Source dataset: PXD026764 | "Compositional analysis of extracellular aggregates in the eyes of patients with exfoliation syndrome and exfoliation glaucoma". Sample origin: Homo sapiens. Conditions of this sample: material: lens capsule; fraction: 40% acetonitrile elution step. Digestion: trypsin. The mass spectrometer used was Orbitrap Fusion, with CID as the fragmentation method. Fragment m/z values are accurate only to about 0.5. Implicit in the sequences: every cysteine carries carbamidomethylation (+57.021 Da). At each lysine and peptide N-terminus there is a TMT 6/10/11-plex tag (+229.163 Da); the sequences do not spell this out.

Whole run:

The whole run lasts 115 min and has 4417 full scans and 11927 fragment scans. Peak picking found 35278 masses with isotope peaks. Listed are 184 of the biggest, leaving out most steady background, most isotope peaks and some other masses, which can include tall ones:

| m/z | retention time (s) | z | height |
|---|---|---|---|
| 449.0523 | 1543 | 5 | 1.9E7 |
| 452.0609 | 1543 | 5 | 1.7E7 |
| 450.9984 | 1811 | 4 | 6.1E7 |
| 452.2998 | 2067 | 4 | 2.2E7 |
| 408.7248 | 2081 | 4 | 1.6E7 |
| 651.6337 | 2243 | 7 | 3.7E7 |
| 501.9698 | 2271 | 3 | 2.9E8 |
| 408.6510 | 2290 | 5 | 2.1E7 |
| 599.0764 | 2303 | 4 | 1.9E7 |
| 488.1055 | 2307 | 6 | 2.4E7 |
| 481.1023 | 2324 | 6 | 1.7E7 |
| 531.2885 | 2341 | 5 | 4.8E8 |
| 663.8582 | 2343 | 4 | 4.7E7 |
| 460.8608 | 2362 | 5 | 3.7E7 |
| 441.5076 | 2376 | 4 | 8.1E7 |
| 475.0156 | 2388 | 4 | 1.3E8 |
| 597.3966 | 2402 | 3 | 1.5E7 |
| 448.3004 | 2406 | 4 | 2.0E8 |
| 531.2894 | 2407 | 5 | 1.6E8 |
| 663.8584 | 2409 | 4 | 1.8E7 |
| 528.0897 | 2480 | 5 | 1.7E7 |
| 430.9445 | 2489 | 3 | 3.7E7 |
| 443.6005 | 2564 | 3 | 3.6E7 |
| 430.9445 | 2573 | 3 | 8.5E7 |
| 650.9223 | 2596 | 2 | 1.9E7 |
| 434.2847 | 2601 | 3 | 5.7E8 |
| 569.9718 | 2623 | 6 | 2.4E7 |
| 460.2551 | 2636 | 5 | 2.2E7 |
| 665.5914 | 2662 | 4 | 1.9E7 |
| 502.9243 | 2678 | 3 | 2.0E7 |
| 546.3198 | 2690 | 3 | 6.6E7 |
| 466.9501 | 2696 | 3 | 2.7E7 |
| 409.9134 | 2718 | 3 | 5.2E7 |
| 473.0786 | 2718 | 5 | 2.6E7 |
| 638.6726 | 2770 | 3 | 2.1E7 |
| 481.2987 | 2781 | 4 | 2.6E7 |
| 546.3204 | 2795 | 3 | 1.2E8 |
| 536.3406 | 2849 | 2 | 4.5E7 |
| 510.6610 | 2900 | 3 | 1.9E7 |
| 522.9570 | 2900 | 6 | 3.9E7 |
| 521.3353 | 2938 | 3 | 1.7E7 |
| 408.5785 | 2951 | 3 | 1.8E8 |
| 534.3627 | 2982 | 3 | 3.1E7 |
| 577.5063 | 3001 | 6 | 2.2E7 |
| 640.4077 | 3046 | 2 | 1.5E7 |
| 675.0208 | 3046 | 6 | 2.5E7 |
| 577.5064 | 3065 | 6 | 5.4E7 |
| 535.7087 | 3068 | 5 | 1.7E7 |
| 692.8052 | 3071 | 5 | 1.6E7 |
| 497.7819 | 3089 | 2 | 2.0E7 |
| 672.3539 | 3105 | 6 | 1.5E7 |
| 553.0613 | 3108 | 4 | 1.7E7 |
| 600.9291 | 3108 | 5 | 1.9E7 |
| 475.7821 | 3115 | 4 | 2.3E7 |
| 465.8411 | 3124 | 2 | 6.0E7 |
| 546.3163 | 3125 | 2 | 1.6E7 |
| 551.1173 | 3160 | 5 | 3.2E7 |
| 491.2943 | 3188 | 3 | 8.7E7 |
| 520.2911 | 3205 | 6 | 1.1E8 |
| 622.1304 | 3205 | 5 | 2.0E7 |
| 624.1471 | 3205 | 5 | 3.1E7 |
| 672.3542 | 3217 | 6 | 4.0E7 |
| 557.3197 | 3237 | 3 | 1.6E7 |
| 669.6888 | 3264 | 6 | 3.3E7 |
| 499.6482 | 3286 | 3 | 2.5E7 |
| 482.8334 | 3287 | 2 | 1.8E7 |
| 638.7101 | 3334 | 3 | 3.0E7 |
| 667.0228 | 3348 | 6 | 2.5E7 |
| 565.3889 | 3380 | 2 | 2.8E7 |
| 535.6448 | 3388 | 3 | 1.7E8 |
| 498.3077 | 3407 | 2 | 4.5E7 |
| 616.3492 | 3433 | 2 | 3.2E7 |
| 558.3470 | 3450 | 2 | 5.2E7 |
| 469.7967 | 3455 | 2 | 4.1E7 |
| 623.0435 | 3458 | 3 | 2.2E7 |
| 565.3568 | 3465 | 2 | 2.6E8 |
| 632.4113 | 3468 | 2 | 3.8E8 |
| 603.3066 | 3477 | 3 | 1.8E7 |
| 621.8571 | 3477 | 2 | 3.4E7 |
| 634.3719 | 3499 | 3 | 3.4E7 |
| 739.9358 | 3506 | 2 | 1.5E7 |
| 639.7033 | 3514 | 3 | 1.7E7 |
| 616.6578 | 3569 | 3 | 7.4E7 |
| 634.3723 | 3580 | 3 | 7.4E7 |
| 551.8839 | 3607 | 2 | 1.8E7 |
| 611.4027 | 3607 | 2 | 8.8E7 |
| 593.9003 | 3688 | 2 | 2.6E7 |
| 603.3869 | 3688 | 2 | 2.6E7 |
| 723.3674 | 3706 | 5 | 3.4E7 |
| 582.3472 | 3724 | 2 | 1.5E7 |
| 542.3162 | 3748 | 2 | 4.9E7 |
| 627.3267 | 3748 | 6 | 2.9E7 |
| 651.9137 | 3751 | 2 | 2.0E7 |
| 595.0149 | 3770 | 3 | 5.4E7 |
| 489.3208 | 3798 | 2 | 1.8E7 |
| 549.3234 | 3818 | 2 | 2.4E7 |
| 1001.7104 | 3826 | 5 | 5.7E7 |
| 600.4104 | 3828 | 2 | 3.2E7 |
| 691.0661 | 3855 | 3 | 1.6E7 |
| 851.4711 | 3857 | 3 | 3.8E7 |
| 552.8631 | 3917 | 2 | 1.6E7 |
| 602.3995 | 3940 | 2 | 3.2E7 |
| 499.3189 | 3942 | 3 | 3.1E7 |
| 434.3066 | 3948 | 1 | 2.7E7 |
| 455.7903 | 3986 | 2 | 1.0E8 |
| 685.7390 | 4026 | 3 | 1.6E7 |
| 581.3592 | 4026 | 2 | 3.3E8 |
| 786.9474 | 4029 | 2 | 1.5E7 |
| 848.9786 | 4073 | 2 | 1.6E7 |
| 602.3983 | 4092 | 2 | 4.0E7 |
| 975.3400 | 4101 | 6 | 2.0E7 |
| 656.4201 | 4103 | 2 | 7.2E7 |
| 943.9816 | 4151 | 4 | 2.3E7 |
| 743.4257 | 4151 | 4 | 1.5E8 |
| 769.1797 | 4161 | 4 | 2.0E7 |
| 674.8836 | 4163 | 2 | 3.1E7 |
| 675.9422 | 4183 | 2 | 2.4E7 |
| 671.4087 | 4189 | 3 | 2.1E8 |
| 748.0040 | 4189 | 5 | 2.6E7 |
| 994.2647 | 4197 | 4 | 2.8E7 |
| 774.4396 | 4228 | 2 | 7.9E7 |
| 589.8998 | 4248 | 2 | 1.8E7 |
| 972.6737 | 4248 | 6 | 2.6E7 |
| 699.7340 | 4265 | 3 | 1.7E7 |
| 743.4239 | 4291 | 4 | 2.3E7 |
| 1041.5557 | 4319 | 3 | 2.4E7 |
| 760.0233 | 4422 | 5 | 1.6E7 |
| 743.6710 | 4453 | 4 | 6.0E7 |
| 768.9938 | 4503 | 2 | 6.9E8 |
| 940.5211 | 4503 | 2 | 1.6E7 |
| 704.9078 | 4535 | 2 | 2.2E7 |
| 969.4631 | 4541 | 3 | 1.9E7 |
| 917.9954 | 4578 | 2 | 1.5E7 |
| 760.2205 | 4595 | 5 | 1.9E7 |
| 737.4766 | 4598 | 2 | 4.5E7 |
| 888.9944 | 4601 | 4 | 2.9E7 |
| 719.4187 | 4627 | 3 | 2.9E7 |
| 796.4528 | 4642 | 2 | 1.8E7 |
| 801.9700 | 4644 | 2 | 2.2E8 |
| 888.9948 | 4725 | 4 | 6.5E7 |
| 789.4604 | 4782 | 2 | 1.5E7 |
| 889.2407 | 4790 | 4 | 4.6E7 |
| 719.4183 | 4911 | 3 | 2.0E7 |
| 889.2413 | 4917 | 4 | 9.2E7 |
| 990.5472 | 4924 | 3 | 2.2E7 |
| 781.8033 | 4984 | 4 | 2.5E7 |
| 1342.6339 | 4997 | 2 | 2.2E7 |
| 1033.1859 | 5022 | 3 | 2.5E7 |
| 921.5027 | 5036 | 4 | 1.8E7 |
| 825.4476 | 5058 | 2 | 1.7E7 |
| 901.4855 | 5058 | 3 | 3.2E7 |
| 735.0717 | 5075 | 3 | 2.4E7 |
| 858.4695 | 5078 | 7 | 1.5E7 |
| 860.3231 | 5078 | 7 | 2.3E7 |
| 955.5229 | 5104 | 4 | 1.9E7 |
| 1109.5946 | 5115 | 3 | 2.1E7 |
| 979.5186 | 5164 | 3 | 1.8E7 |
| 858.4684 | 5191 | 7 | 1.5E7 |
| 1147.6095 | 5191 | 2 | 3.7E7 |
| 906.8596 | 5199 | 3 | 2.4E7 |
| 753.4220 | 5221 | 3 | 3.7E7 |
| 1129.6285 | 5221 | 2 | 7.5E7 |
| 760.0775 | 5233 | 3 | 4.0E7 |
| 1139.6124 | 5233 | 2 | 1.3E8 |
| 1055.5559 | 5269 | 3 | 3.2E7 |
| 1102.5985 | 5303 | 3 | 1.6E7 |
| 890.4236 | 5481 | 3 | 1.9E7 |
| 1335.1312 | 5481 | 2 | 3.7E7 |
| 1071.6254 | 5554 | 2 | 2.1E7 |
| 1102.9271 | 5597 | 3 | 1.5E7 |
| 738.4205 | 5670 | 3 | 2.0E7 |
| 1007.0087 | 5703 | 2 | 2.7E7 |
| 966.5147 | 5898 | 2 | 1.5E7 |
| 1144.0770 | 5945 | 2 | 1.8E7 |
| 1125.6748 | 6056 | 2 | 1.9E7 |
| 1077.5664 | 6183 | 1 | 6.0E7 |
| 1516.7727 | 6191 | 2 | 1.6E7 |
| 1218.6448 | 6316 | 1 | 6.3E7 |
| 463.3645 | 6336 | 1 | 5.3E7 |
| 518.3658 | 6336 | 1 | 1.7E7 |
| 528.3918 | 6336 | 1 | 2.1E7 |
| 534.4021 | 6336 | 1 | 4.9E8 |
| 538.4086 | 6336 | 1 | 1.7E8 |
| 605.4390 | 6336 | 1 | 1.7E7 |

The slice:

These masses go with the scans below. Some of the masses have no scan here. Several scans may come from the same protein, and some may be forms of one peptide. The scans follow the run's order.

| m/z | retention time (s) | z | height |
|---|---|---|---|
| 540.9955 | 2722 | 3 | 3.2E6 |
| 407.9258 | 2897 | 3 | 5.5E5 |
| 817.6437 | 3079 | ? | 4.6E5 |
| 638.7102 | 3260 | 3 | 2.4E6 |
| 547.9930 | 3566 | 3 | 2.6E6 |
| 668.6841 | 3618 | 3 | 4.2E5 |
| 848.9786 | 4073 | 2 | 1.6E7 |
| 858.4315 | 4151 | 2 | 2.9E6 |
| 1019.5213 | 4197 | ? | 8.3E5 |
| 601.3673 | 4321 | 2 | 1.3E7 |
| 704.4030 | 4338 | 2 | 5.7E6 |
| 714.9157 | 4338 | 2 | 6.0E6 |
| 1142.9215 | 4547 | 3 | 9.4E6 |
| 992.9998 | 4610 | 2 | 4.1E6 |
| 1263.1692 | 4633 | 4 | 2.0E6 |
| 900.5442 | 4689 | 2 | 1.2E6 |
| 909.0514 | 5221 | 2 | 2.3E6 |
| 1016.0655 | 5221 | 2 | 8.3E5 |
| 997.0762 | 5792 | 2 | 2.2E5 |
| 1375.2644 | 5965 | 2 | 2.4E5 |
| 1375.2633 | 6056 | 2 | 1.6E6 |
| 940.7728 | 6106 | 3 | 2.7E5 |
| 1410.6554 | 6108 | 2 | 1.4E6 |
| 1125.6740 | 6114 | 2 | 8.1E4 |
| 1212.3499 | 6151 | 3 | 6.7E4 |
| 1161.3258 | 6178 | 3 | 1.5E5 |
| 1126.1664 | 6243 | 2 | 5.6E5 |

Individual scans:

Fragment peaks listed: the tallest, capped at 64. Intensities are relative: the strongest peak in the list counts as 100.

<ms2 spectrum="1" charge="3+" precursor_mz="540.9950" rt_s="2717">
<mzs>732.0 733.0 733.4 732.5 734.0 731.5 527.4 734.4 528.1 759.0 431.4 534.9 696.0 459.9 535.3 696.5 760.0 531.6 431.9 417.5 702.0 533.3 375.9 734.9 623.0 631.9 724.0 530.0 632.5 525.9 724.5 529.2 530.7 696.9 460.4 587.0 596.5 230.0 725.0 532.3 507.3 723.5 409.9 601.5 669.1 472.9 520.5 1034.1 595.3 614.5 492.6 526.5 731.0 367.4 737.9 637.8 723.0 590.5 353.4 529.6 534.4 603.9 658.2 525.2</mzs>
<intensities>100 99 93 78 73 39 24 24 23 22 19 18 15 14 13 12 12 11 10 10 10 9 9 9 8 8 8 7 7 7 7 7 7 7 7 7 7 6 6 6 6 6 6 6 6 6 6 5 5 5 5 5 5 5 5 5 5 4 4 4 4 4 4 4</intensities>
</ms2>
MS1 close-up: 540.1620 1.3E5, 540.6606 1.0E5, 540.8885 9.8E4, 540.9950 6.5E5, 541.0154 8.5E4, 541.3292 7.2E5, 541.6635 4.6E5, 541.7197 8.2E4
Putative IDs: {"KFQGYYK": "80%"}
Ion assignments: y1 (375.9), b3^2+ (431.4), b4^2+ (459.9), b5-NH3^2+ or b5-H2O^2+ (533.3), precursor-H2O^3+ (534.9), b1 (587.0), b6^2+ (623.0), y3 (702.0), y4 (759.0), y4 isotope (760.0), y6 (1034.1)

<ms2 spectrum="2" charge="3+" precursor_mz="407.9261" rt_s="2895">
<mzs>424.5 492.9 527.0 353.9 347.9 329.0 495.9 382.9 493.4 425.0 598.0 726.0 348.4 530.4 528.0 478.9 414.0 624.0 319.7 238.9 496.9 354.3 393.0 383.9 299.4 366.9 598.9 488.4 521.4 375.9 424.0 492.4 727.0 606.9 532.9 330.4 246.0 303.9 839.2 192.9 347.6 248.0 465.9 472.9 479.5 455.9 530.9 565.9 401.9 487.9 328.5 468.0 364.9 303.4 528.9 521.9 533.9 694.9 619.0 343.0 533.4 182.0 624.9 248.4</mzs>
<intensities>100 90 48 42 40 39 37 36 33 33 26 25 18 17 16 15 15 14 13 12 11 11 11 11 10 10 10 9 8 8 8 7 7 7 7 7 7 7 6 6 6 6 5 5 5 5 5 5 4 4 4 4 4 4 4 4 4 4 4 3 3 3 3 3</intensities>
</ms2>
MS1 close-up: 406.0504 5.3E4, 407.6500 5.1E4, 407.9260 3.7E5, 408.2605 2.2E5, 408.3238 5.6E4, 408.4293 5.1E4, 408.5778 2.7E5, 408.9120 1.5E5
Putative IDs: {"ALLAQLHAR": "90%"}
Ion assignments: y2 (246.0), y4^2+ (248.4), b4^2+ (299.4), y6^2+ (347.9), b5-H2O^2+ (354.3), y3 (382.9), y3 isotope (383.9), b2 (414.0), y4-NH3 (478.9), b7^2+ (488.4), y4 (495.9), y4 isotope (496.9), b3 (527.0), b3 isotope (528.0), b4 (598.0), b4 isotope (598.9), y5 (624.0), y5 isotope (624.9), b5 (726.0), b5 isotope (727.0), b6 (839.2)

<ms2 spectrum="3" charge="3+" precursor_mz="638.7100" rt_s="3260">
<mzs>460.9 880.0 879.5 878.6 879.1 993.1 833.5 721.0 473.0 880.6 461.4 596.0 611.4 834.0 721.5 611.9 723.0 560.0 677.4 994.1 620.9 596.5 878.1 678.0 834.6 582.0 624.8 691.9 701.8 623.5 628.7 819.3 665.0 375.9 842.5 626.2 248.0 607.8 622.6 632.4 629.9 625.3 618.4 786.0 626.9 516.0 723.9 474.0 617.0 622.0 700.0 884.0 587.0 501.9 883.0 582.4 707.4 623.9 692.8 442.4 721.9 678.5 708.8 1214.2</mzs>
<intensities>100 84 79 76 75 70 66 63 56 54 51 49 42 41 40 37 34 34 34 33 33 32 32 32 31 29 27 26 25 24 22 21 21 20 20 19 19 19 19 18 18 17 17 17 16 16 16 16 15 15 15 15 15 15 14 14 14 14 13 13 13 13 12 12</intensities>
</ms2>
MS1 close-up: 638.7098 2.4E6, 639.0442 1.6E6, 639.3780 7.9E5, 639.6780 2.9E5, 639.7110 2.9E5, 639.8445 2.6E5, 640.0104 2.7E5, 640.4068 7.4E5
Putative IDs: {"KIPSFCYSPK": "90%"}
Ion assignments: y1 (375.9), y5^2+ or b4^2+ (442.4), y2 (473.0), y2 isotope (474.0), b5^2+ or y6^2+ (516.0), y3 (560.0), b1 or b6-H2O^2+ (587.0), b6^2+ (596.0), y8^2+ (607.8), precursor-H2O^3+ (632.4), b7^2+ (677.4), b2 (700.0), b8^2+ (721.0), y4 (723.0), y4 isotope (723.9), y5 (883.0), y8 (1214.2)

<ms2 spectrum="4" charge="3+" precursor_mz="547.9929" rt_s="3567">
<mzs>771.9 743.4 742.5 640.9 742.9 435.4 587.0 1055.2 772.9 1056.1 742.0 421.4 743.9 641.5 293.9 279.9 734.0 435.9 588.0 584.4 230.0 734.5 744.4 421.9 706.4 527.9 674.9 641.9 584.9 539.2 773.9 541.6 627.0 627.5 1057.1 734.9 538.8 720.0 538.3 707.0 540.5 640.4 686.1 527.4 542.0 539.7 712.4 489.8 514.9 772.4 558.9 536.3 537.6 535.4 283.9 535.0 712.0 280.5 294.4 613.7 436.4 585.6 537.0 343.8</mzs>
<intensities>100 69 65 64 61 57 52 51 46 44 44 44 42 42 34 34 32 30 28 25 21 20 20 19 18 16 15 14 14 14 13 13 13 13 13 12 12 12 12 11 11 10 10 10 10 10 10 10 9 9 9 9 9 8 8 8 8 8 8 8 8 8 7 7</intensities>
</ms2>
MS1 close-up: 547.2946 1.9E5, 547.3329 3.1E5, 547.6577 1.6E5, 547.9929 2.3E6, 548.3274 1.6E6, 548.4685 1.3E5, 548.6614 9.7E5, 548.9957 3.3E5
Putative IDs: {"KPWPSGGLWR": "98%"}
Ion assignments: b1^2+ (293.9), y2-NH3 (343.8), b3^2+ (435.4), b5^2+ (527.4), precursor-H2O^3+ (542.0), b7^2+ (584.9), b1 (587.0), b8^2+ (640.9), y6 (674.9), b9^2+ (734.0), y7 (771.9), y9 (1055.2)

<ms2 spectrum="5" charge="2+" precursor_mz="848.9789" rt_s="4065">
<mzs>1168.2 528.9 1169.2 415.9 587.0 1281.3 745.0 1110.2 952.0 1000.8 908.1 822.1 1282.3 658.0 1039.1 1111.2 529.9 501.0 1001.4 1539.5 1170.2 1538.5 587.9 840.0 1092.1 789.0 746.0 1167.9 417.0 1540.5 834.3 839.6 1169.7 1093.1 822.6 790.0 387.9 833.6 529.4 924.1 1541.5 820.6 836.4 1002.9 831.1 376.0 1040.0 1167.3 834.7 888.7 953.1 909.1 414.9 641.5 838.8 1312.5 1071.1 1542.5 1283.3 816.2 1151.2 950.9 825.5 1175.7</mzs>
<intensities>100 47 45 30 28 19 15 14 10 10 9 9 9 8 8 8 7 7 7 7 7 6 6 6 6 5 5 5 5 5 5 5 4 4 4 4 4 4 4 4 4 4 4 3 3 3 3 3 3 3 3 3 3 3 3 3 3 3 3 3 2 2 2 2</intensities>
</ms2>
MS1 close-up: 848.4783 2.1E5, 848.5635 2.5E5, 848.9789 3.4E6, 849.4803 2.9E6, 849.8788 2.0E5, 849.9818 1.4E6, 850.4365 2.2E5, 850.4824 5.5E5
Putative IDs: {"WLPYYSAPNK": "99%"}
Ion assignments: y1 (376.0), a1 (387.9), b1 (415.9), b1 isotope (417.0), a2 (501.0), b2 (528.9), y3 (587.0), y3 isotope (587.9), y4 (658.0), y5 (745.0), y5 isotope (746.0), b4 (789.0), precursor-H2O^2+ (839.6), y6 (908.1), y6 isotope (909.1), a5 (924.1), b6 (1039.1), b6 isotope (1040.0), y7 (1071.1), b7-H2O (1092.1), b7-H2O isotope (1093.1), b7 (1110.2), b7 isotope (1111.2), y8-NH3 (1151.2), y8 (1168.2), y8 isotope (1169.2), y9 (1281.3), y9 isotope (1282.3)

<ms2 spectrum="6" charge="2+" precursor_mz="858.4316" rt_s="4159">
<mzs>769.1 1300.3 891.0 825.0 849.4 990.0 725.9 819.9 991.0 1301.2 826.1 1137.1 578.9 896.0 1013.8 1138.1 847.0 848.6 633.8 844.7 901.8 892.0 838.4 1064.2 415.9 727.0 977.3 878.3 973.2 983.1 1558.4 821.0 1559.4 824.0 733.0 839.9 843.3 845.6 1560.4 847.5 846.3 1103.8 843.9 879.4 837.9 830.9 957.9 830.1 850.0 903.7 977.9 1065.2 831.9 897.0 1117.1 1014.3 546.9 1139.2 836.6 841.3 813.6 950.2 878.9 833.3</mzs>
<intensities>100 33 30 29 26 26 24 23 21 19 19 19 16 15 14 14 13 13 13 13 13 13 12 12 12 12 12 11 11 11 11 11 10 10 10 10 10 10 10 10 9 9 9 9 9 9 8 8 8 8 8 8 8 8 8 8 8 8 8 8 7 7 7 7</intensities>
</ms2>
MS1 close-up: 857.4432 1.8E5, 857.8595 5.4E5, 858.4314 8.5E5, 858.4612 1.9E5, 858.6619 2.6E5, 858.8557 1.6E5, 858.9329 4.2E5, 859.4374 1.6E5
Putative IDs: {"WYFVASVGQCNR": "99%"}
Ion assignments: b1 (415.9), b2 (578.9), y5 (633.8), b3 (725.9), b3 isotope (727.0), y6 (733.0), y7 (819.9), y7 isotope (821.0), b4 (825.0), b4 isotope (826.1), y8 (891.0), y8 isotope (892.0), b5 (896.0), b5 isotope (897.0), b6 (983.1), y9 (990.0), y9 isotope (991.0), b7-H2O (1064.2), b7-H2O isotope (1065.2), y10 (1137.1), y10 isotope (1138.1), b8 (1139.2), y11 (1300.3), y11 isotope (1301.2)

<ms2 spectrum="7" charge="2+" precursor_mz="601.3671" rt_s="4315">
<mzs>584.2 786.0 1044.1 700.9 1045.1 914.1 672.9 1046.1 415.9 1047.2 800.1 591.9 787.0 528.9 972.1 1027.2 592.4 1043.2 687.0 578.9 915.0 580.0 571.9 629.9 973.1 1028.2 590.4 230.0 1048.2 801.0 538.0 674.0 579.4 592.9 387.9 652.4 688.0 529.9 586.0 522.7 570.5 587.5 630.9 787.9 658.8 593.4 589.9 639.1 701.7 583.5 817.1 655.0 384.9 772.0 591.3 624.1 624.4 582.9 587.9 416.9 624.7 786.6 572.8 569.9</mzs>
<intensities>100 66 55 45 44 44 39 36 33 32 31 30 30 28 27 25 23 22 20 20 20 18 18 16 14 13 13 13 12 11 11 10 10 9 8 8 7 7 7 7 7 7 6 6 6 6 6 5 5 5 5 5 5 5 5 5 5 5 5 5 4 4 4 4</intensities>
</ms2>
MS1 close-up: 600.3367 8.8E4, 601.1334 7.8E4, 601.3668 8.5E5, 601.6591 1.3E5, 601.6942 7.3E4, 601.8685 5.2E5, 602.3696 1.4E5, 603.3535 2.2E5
Putative IDs: {"WLTGLNLR": "98%"}
Ion assignments: y3-NH3 (384.9), a1 (387.9), b1 (415.9), b1 isotope (416.9), b2 (528.9), b2 isotope (529.9), y5 (571.9), y5 isotope (572.8), precursor-H2O^2+ (591.9), b3 (629.9), b3 isotope (630.9), y6-H2O (655.0), y6 (672.9), y6 isotope (674.0), b4 (687.0), b4 isotope (688.0), y7 (786.0), b5 (800.1), b5 isotope (801.0), b6 (914.1), b6 isotope (915.0), b7 (1027.2), b7 isotope (1028.2)

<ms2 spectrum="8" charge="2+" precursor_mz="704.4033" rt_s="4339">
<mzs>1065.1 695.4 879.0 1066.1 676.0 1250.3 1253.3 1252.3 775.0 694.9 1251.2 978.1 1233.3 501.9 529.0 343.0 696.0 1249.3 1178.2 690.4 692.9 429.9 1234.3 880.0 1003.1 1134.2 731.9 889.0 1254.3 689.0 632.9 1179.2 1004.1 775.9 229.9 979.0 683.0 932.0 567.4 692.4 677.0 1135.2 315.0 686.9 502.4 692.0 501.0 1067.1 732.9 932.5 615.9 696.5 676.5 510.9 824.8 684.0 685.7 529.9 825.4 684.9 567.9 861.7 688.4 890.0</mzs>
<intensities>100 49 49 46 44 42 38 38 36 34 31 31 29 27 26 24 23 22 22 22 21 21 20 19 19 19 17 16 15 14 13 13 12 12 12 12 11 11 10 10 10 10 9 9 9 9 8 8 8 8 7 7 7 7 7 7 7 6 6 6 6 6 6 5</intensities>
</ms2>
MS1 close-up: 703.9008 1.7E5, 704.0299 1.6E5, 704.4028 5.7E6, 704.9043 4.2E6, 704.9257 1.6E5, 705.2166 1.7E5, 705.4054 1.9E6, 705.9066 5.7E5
Putative IDs: {"LSVFVNNMVR": "99%"}
Ion assignments: a1 (315.0), b1 (343.0), b2 (429.9), a3 (501.0), y4-NH3 (501.9), b3-H2O (510.9), b3 (529.0), b3 isotope (529.9), y5-NH3 (615.9), y5 (632.9), b4 (676.0), precursor-H2O^2+ (695.4), y6 (731.9), y6 isotope (732.9), b5 (775.0), b5 isotope (775.9), y7 (879.0), y7 isotope (880.0), b6 (889.0), b6 isotope (890.0), y8 (978.1), y8 isotope (979.0), b7 (1003.1), b7 isotope (1004.1), y9 (1065.1), y9 isotope (1066.1), b8 (1134.2), b8 isotope (1135.2), b9 (1233.3), b9 isotope (1234.3)

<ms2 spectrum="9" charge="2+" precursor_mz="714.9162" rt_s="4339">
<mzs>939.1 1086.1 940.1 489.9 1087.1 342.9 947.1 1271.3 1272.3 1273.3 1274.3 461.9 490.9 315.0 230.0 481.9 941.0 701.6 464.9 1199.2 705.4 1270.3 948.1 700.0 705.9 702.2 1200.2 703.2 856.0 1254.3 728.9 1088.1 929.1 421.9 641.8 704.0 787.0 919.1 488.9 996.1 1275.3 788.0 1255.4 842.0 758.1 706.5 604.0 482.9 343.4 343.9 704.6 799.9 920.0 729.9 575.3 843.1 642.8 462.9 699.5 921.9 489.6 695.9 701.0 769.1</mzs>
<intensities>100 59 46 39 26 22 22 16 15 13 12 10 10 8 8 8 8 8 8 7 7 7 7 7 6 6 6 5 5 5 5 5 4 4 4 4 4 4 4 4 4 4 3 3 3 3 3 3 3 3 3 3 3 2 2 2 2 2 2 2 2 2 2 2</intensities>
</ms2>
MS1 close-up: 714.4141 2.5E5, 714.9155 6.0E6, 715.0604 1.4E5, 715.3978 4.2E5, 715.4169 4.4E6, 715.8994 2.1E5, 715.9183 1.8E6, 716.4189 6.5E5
Putative IDs: {"LFPLSCPPLR": "98%"}
Ion assignments: a1 (315.0), b1 (342.9), a2 (461.9), y4-NH3 (464.9), y4 (481.9), y4 isotope (482.9), b2 (489.9), b2 isotope (490.9), b4 (700.0), b4 isotope (701.0), y6 (728.9), y6 isotope (729.9), b5-H2O (769.1), b5 (787.0), y7 (842.0), b6-H2O (929.1), y8 (939.1), y8 isotope (940.1), b6 (947.1), b6 isotope (948.1), y9 (1086.1), y9 isotope (1087.1), b9 (1254.3), b9 isotope (1255.4)

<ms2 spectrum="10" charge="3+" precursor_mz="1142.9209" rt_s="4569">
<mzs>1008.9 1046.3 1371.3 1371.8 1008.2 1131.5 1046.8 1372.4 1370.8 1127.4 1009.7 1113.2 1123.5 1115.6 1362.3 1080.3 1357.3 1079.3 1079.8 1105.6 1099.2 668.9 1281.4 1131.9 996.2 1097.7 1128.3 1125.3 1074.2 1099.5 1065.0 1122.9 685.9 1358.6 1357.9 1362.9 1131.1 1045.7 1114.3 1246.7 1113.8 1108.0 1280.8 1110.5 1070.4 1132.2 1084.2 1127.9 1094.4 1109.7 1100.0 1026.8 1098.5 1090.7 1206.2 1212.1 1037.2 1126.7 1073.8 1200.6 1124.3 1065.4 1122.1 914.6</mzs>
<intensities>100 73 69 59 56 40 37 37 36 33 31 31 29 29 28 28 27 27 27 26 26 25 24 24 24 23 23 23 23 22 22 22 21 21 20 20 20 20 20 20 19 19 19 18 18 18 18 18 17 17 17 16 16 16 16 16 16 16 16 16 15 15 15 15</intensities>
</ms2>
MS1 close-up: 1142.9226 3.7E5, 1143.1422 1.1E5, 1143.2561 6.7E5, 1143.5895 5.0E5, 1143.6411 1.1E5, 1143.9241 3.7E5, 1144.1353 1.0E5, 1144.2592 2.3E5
Putative IDs: unassigned

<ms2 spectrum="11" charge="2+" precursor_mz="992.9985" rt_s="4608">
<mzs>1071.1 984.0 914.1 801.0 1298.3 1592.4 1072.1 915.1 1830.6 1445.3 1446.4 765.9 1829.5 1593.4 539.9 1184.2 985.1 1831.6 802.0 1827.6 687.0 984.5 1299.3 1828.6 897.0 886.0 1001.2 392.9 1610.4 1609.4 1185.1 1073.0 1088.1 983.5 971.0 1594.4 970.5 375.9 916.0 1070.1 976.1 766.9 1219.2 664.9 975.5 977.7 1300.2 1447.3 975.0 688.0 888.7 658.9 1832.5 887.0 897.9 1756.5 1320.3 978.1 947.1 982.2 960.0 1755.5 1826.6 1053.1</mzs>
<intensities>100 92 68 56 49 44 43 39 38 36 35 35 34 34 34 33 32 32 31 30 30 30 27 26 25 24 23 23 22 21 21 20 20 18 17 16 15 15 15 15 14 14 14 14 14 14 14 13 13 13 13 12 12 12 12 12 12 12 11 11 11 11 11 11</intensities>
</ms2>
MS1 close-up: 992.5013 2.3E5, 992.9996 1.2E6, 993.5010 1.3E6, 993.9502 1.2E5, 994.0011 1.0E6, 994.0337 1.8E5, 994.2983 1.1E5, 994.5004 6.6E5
Putative IDs: {"YFFNLSSMTCEK": "99%"}
Ion assignments: y1 (375.9), b1 (392.9), b2 (539.9), a3 (658.9), y3 (664.9), b3 (687.0), b3 isotope (688.0), y4 (765.9), y4 isotope (766.9), b4 (801.0), b4 isotope (802.0), y5 (897.0), y5 isotope (897.9), b5 (914.1), b5 isotope (915.1), precursor-H2O^2+ (983.5), y6 (984.0), b6 (1001.2), y7-H2O (1053.1), b7-H2O (1070.1), y7 (1071.1), y7 isotope (1072.1), b7 (1088.1), y8 (1184.2), y8 isotope (1185.1), b8 (1219.2), y9 (1298.3), y9 isotope (1299.3), b9 (1320.3), y10 (1445.3), y10 isotope (1446.4), y11 (1592.4), y11 isotope (1593.4), b11 (1609.4), b11 isotope (1610.4)

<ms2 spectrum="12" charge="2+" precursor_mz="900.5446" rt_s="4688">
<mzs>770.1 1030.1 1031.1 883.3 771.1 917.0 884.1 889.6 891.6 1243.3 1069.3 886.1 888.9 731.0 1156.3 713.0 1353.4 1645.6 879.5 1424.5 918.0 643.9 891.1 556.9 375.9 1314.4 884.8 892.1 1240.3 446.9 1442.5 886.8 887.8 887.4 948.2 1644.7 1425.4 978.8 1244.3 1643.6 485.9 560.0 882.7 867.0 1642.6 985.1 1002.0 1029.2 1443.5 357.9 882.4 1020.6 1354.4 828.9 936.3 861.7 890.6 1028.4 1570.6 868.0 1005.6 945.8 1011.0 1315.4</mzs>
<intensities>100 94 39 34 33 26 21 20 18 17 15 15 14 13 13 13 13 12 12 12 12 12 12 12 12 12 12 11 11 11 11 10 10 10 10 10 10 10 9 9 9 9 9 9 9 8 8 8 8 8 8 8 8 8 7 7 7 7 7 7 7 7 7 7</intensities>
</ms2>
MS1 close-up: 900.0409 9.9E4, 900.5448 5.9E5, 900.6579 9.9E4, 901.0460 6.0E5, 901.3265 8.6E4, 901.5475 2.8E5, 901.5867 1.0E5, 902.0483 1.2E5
Putative IDs: {"QQASSWLPLLAK": "99%"}
Ion assignments: y1 (375.9), y2 (446.9), b2 (485.9), b3 (556.9), y3 (560.0), b4 (643.9), b5-H2O (713.0), b5 (731.0), y5 (770.1), y5 isotope (771.1), y6 (883.3), y6 isotope (884.1), precursor-H2O^2+ (891.1), b7 (1030.1), b7 isotope (1031.1), y7 (1069.3), y8 (1156.3), b9 (1240.3), y9 (1243.3), y9 isotope (1244.3), y10 (1314.4), y10 isotope (1315.4), b10 (1353.4), b10 isotope (1354.4), b11 or y11-H2O (1424.5), y11 (1442.5), y11 isotope (1443.5)

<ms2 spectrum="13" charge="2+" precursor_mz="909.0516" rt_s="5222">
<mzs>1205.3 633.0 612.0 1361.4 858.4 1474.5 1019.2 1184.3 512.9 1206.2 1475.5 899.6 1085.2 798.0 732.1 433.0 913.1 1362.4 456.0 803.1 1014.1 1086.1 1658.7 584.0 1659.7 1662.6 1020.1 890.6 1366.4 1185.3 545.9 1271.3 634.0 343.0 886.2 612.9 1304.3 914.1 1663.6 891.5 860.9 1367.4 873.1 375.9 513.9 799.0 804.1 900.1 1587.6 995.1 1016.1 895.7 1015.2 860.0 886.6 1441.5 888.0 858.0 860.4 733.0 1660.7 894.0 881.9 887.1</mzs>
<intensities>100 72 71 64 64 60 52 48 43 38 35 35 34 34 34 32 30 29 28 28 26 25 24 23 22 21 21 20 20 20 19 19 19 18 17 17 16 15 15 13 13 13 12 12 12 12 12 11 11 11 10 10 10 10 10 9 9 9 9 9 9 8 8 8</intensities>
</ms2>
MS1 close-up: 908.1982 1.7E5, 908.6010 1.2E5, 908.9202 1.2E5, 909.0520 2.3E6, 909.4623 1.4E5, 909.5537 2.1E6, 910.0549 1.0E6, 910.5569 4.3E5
Putative IDs: {"ILGVWDTAVSLGK": "99%"}
Ion assignments: b1 (343.0), y1 (375.9), y2 (433.0), b2 (456.0), b3 (512.9), b3 isotope (513.9), y3 (545.9), a4 (584.0), b4 (612.0), b4 isotope (612.9), y4 (633.0), y4 isotope (634.0), y5 (732.1), y5 isotope (733.0), b5 (798.0), b5 isotope (799.0), y6 (803.1), y6 isotope (804.1), y7-H2O (886.2), precursor-H2O^2+ (899.6), b6 (913.1), b6 isotope (914.1), b7 (1014.1), b7 isotope (1015.2), y8 (1019.2), y8 isotope (1020.1), b8 (1085.2), b8 isotope (1086.1), b9 (1184.3), b9 isotope (1185.3), y9 (1205.3), y9 isotope (1206.2), b10 (1271.3), y10 (1304.3), y11 (1361.4), y11 isotope (1362.4), b11-H2O (1366.4), b11-H2O isotope (1367.4), b12 (1441.5), y12 (1474.5), y12 isotope (1475.5)

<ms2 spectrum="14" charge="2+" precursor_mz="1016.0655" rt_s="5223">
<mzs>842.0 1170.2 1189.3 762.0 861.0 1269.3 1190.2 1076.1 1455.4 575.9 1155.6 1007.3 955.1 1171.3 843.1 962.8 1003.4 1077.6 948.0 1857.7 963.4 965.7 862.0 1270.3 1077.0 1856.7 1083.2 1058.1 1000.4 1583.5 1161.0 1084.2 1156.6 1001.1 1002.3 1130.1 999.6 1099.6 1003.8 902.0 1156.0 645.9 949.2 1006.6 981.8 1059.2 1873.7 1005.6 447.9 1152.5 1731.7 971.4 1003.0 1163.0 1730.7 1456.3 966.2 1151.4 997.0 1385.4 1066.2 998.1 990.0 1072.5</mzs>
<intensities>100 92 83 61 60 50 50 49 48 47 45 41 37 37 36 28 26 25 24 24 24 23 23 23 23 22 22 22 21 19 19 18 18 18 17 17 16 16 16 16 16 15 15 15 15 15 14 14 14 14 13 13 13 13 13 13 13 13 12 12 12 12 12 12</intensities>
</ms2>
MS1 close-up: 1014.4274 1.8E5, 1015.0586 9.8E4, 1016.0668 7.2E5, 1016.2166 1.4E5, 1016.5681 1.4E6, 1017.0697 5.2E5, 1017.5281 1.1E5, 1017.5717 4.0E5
Putative IDs: {"AFQWVSQLPVSGVLDR": "99%"}
Ion assignments: b2 (447.9), b3 (575.9), y6 (645.9), b4 (762.0), y8 (842.0), y8 isotope (843.1), b5 (861.0), b5 isotope (862.0), b6 (948.0), b6 isotope (949.2), y9 (955.1), precursor-H2O^2+ (1006.6), b7-H2O (1058.1), y10-NH3 (1066.2), b7 (1076.1), b7 isotope (1077.0), y10 (1083.2), y10 isotope (1084.2), y11 (1170.2), y11 isotope (1171.3), b8 (1189.3), b8 isotope (1190.2), y12 (1269.3), y12 isotope (1270.3), b10 (1385.4), y13 (1455.4), y13 isotope (1456.3), y14 (1583.5), b15 (1856.7), b15 isotope (1857.7)

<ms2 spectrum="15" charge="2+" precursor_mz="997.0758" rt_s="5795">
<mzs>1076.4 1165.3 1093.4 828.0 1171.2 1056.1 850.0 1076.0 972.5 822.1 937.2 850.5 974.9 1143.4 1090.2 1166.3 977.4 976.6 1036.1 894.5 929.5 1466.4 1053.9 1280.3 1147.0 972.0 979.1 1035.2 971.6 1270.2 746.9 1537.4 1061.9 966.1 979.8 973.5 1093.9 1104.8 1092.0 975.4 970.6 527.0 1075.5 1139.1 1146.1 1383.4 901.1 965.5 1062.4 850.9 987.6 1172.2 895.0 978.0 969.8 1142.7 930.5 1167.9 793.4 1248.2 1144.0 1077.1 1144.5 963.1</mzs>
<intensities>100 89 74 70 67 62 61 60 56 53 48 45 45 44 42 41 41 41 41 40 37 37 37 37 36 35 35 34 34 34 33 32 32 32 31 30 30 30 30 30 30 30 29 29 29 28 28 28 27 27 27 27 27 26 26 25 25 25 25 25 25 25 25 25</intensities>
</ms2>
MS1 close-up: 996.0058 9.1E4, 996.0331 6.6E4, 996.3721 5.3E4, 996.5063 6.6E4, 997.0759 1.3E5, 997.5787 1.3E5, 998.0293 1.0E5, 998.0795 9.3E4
Putative IDs: {"LLAWDLDDVLYAK": "95%"}
Ion assignments: b3 (527.0), y5 (822.1), b5 (828.0), y6 (937.2), y8 (1165.3), y8 isotope (1166.3), b8 (1171.2), b8 isotope (1172.2), b9 (1270.2), y9 (1280.3), b10 (1383.4), y10 (1466.4), y11 (1537.4)

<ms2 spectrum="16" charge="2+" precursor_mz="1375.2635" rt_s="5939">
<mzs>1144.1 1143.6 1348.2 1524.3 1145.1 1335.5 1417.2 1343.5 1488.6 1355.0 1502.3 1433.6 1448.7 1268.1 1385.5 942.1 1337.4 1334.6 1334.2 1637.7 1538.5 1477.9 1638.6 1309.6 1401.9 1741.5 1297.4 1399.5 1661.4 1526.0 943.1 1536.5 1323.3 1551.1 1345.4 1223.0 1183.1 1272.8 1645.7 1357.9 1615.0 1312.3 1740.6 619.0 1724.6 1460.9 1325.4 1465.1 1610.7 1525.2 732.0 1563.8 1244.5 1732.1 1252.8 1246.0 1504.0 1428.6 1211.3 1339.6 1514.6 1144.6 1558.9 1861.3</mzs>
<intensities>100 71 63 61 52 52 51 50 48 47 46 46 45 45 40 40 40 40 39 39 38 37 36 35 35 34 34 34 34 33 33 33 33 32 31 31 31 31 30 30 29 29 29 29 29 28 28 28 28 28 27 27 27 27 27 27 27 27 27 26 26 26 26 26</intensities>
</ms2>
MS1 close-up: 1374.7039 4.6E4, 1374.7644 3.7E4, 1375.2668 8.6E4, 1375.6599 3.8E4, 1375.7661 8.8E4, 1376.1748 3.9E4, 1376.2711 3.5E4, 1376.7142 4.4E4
Putative IDs: {"LIYLYLSDNQLAGLSAAALEGAPR picked at isotope +1": "50%", "ASGTQGASEDNSGGGGKKPK": "10%"}
The evidence is split between these peptides.
Ion assignments for the first candidate: y16 (1538.5)

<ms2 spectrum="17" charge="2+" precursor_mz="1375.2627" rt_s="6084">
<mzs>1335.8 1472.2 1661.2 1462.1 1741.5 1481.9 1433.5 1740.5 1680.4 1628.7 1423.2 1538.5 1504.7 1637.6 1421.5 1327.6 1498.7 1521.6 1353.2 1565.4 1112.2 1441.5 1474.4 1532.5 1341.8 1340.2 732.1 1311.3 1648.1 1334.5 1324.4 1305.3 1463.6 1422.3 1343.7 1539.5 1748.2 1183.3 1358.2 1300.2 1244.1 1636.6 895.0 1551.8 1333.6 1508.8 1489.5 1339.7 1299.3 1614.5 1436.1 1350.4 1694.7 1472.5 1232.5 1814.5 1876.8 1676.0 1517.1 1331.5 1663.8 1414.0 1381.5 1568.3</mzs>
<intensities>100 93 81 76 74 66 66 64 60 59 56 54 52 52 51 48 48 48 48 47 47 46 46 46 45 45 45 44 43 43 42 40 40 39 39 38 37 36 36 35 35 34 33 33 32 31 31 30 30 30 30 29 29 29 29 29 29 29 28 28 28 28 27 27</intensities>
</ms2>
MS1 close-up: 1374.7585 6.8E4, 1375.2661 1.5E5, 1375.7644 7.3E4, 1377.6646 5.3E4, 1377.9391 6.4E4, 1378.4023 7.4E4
Putative IDs: {"LIYLYLSDNQLAGLSAAALEGAPR picked at isotope +1": "50%"}
Ion assignments: b4 (732.1), y12 (1112.2), y13 (1183.3), b9 (1324.4), y16 (1538.5), y16 isotope (1539.5), b12 (1636.6), y18 (1740.5), y18 isotope (1741.5), b15-NH3 (1876.8)

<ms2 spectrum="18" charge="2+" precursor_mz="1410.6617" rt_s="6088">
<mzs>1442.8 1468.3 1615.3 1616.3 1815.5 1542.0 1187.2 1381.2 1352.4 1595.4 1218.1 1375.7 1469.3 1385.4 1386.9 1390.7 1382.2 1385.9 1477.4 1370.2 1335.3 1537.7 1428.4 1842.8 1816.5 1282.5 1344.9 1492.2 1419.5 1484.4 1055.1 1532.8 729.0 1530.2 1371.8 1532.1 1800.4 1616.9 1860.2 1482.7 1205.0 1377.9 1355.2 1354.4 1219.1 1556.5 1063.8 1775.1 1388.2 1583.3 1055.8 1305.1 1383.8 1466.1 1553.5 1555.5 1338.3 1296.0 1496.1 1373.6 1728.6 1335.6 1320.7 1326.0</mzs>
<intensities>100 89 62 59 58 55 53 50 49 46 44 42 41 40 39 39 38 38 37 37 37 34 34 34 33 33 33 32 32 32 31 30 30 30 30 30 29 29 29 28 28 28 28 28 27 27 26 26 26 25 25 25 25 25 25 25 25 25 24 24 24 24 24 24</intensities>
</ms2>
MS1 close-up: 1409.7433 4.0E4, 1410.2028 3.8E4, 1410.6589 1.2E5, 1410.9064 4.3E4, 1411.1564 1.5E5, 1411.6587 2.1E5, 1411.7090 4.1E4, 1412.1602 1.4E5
Putative IDs: {"EPAAMFESLFSYYNQYCPAFR": "90%"}
Ion assignments: b5 (729.0), y8 (1055.1), b9-H2O (1187.2), y9 (1218.1), y9 isotope (1219.1), b10 (1352.4), y10 (1381.2), y10 isotope (1382.2), y11 (1468.3), y11 isotope (1469.3), y12 (1615.3), y12 isotope (1616.3), y13 (1728.6), y14 (1815.5), y14 isotope (1816.5)

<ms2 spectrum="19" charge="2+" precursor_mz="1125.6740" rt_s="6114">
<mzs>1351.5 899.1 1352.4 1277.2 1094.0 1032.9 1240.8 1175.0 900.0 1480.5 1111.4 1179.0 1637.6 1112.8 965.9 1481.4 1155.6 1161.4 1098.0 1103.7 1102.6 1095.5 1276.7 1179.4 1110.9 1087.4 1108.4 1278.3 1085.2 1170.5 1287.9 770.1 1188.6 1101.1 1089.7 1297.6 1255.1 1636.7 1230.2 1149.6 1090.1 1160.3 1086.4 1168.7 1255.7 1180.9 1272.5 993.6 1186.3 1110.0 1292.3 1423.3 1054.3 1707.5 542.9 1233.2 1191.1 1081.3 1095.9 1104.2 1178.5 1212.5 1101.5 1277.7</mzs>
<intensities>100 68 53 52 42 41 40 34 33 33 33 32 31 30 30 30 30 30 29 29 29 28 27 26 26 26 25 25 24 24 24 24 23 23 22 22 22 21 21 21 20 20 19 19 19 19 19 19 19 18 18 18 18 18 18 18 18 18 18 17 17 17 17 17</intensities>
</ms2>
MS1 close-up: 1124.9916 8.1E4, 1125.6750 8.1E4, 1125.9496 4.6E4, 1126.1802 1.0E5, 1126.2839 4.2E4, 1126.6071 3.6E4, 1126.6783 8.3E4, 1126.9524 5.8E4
Putative IDs: {"ISLAGVEPSLVQAALGQLVR": "90%"}
Ion assignments: b3 (542.9), b6 (770.1), b7 (899.1), b7 isotope (900.0), y10 (1054.3), b10-H2O (1178.5), y13 (1351.5), y13 isotope (1352.4), y14 (1480.5), y14 isotope (1481.4), y16 (1636.7), y17 (1707.5)

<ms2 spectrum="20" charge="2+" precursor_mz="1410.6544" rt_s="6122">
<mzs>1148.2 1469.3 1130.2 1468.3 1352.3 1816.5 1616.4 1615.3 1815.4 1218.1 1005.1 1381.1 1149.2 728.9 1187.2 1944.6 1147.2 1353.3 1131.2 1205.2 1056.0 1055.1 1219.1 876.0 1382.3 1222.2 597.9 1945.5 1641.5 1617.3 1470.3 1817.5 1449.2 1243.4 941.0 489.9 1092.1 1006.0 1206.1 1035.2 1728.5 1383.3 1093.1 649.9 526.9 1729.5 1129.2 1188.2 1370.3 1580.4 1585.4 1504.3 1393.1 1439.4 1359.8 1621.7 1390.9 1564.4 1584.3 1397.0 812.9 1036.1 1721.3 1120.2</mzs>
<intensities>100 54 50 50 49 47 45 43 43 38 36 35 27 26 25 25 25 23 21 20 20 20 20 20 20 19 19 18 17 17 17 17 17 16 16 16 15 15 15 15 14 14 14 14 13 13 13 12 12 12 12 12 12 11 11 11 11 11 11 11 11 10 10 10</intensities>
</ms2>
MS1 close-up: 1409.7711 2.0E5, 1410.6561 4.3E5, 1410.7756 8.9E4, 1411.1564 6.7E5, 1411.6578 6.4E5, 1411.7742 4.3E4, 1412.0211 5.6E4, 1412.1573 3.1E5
Same precursor as scan 18. Shared peaks include scan 18's b10, y8, y9, y10, y11, y12, y13 and y14.
Putative IDs: {"EPAAMFESLFSYYNQYCPAFR": "99%"}
Ion assignments: y4 (489.9), b3 (526.9), b4 (597.9), y5 (649.9), b5 (728.9), y6 (812.9), b6 (876.0), y7 (941.0), b7 (1005.1), b7 isotope (1006.0), y8 (1055.1), b8 (1092.1), y18^2+ (1147.2), b9-H2O (1187.2), b9-H2O isotope (1188.2), b9 (1205.2), b9 isotope (1206.1), y9 (1218.1), y9 isotope (1219.1), b10 (1352.3), b10 isotope (1353.3), y10 (1381.1), y10 isotope (1382.3), b11 (1439.4), y11 (1468.3), y11 isotope (1469.3), y12 (1615.3), y12 isotope (1616.4), y13 (1728.5), y13 isotope (1729.5), y14 (1815.4), y14 isotope (1816.5), y15 (1944.6), y15 isotope (1945.5)

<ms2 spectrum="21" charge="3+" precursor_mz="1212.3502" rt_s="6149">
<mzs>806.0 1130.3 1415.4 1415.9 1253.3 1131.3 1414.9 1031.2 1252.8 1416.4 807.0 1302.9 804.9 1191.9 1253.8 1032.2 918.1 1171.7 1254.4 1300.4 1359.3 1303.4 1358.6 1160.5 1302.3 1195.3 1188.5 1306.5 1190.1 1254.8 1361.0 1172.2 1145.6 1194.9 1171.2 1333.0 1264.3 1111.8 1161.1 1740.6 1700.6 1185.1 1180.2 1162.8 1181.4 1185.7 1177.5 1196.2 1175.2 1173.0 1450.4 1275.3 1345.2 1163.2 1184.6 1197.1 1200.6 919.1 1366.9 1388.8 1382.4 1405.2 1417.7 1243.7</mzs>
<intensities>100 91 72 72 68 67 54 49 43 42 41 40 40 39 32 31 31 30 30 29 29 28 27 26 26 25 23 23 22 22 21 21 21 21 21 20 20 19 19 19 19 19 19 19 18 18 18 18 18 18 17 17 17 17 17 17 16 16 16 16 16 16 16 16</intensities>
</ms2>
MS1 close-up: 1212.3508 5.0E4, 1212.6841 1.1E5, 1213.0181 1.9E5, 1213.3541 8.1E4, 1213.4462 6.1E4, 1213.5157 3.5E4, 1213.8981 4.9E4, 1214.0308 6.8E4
Putative IDs: no reliable match

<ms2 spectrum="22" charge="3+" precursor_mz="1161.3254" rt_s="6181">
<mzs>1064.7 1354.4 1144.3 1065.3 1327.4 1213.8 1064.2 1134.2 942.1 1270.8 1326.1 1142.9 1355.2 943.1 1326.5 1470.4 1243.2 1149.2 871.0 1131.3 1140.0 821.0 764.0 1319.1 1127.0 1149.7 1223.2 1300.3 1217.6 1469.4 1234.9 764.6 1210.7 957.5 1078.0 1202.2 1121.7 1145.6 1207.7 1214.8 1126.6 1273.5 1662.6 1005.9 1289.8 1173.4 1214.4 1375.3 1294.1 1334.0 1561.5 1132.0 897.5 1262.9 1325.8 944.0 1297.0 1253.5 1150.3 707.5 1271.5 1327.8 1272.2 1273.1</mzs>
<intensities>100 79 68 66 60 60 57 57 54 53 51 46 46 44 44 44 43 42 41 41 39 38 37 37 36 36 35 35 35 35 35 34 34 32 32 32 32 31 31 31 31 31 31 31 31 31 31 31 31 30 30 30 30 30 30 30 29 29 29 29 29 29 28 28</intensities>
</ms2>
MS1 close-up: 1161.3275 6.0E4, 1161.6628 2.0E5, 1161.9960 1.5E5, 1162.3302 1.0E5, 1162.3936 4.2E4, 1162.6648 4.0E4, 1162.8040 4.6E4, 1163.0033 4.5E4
Putative IDs: {"TIEELQNKILTATVDNANILLQIDNAR": "99%"}
Ion assignments: b8^2+ (707.5), y8 (942.1), b13^2+ (957.5), b15^2+ (1064.7), b16^2+ (1121.7), b18^2+ (1213.8), b19^2+ (1270.8), b20^2+ (1327.4), y22^2+ (1334.0), y12 (1354.4), y12 isotope (1355.2), y13 (1469.4), b24^2+ (1561.5)

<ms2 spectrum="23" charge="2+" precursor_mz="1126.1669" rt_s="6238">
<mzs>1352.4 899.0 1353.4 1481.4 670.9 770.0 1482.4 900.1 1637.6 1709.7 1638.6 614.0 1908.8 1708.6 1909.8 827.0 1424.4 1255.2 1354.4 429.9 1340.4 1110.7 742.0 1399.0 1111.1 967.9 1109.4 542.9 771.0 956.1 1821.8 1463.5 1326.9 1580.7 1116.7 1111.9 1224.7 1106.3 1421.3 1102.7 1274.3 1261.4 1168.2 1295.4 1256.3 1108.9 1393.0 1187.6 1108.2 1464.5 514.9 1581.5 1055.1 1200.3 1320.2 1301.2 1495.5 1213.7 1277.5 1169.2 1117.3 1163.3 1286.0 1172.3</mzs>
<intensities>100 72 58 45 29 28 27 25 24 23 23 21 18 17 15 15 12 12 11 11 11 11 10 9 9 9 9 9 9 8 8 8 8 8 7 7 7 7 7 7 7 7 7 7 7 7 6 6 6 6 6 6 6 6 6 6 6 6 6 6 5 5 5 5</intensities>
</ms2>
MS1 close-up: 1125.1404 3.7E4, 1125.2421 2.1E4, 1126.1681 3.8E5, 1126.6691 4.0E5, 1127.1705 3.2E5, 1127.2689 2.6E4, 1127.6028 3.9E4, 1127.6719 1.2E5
Putative IDs: {"ISLAGVEPSLVQ(deam)AALGQLVR": "95%"}
Ion assignments: b2 (429.9), y4 (514.9), b3 (542.9), b4 (614.0), b5 (670.9), y8 (827.0), b7 (899.0), b7 isotope (900.1), y9 (956.1), precursor-H2O^2+ (1116.7), b11-H2O (1277.5), b11 (1295.4), y13 (1352.4), y13 isotope (1353.4), b12 (1424.4), y14-H2O (1463.5), y14-H2O isotope (1464.5), y14 (1481.4), y14 isotope (1482.4), b13 (1495.5), y15 (1580.7), y15 isotope (1581.5), y16 (1637.6), y16 isotope (1638.6), y17 (1708.6), y18 (1821.8), y19 (1908.8), y19 isotope (1909.8)

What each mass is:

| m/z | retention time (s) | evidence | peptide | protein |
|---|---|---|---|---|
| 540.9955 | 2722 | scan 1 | KFQGYYK (uncertain) | MGAT1, if the peptide is right |
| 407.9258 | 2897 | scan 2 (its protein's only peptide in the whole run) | ALLAQLHAR | A4GALT (rests on one peptide) |
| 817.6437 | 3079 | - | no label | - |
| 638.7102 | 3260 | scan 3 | KIPSFCYSPK | TFPI2 |
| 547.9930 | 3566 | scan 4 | KPWPSGGLWR | PAPLN |
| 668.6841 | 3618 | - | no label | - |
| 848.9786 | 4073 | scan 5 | WLPYYSAPNK | PAPLN |
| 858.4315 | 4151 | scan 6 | WYFVASVGQCNR | PAPLN |
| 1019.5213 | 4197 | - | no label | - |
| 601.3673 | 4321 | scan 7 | WLTGLNLR | CHADL |
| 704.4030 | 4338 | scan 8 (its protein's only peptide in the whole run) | LSVFVNNMVR | CTSF (rests on one peptide) |
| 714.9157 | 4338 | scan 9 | LFPLSCPPLR | GAL3ST3 |
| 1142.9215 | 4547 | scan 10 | no label | - |
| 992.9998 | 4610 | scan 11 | YFFNLSSMTCEK | TFPI2 |
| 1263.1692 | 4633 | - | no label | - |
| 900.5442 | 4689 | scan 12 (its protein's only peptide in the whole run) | QQASSWLPLLAK | SFRP5 (rests on one peptide) |
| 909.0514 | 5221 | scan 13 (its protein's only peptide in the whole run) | ILGVWDTAVSLGK | ASPRV1 (rests on one peptide) |
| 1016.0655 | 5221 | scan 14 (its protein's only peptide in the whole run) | AFQWVSQLPVSGVLDR | MMP28 (rests on one peptide) |
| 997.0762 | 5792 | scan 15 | LLAWDLDDVLYAK | GAL3ST3 |
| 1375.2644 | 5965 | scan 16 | LIYLYLSDNQLAGLSAAALEGAPR picked at isotope +1 (uncertain) | CHADL, if the peptide is right |
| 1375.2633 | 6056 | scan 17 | LIYLYLSDNQLAGLSAAALEGAPR picked at isotope +1 (only a guess) | CHADL, if the peptide is right |
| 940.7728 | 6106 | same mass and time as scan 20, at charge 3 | EPAAMFESLFSYYNQYCPAFR | GAL3ST3 |
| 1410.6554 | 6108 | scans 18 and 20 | EPAAMFESLFSYYNQYCPAFR | GAL3ST3 |
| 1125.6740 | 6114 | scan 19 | ISLAGVEPSLVQAALGQLVR | PAPLN |
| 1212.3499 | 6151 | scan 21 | no label | - |
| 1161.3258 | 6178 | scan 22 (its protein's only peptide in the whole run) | TIEELQNKILTATVDNANILLQIDNAR | KRT17 (or a close relative), a contaminant (rests on one peptide) |
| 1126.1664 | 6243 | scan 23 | ISLAGVEPSLVQ(deam)AALGQLVR | PAPLN |

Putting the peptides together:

- Scans 3 and 11: 2 peptides of Tissue factor pathway inhibitor 2 (TFPI2, P48307). These scans cover residues 113-124 and 153-162 of its 235 residues.
- Scans 4, 5, 6, 19 and 23: 4 peptides of Papilin (PAPLN, O95428). These scans cover residues 106-115, 770-781, 850-859 and 909-928 of its 1278 residues.
- Scans 9, 15, 18 and 20: 3 peptides of Galactose-3-O-sulfotransferase 3 (GAL3ST3, Q96A11). These scans cover residues 46-55, 153-173 and 254-266 of its 431 residues.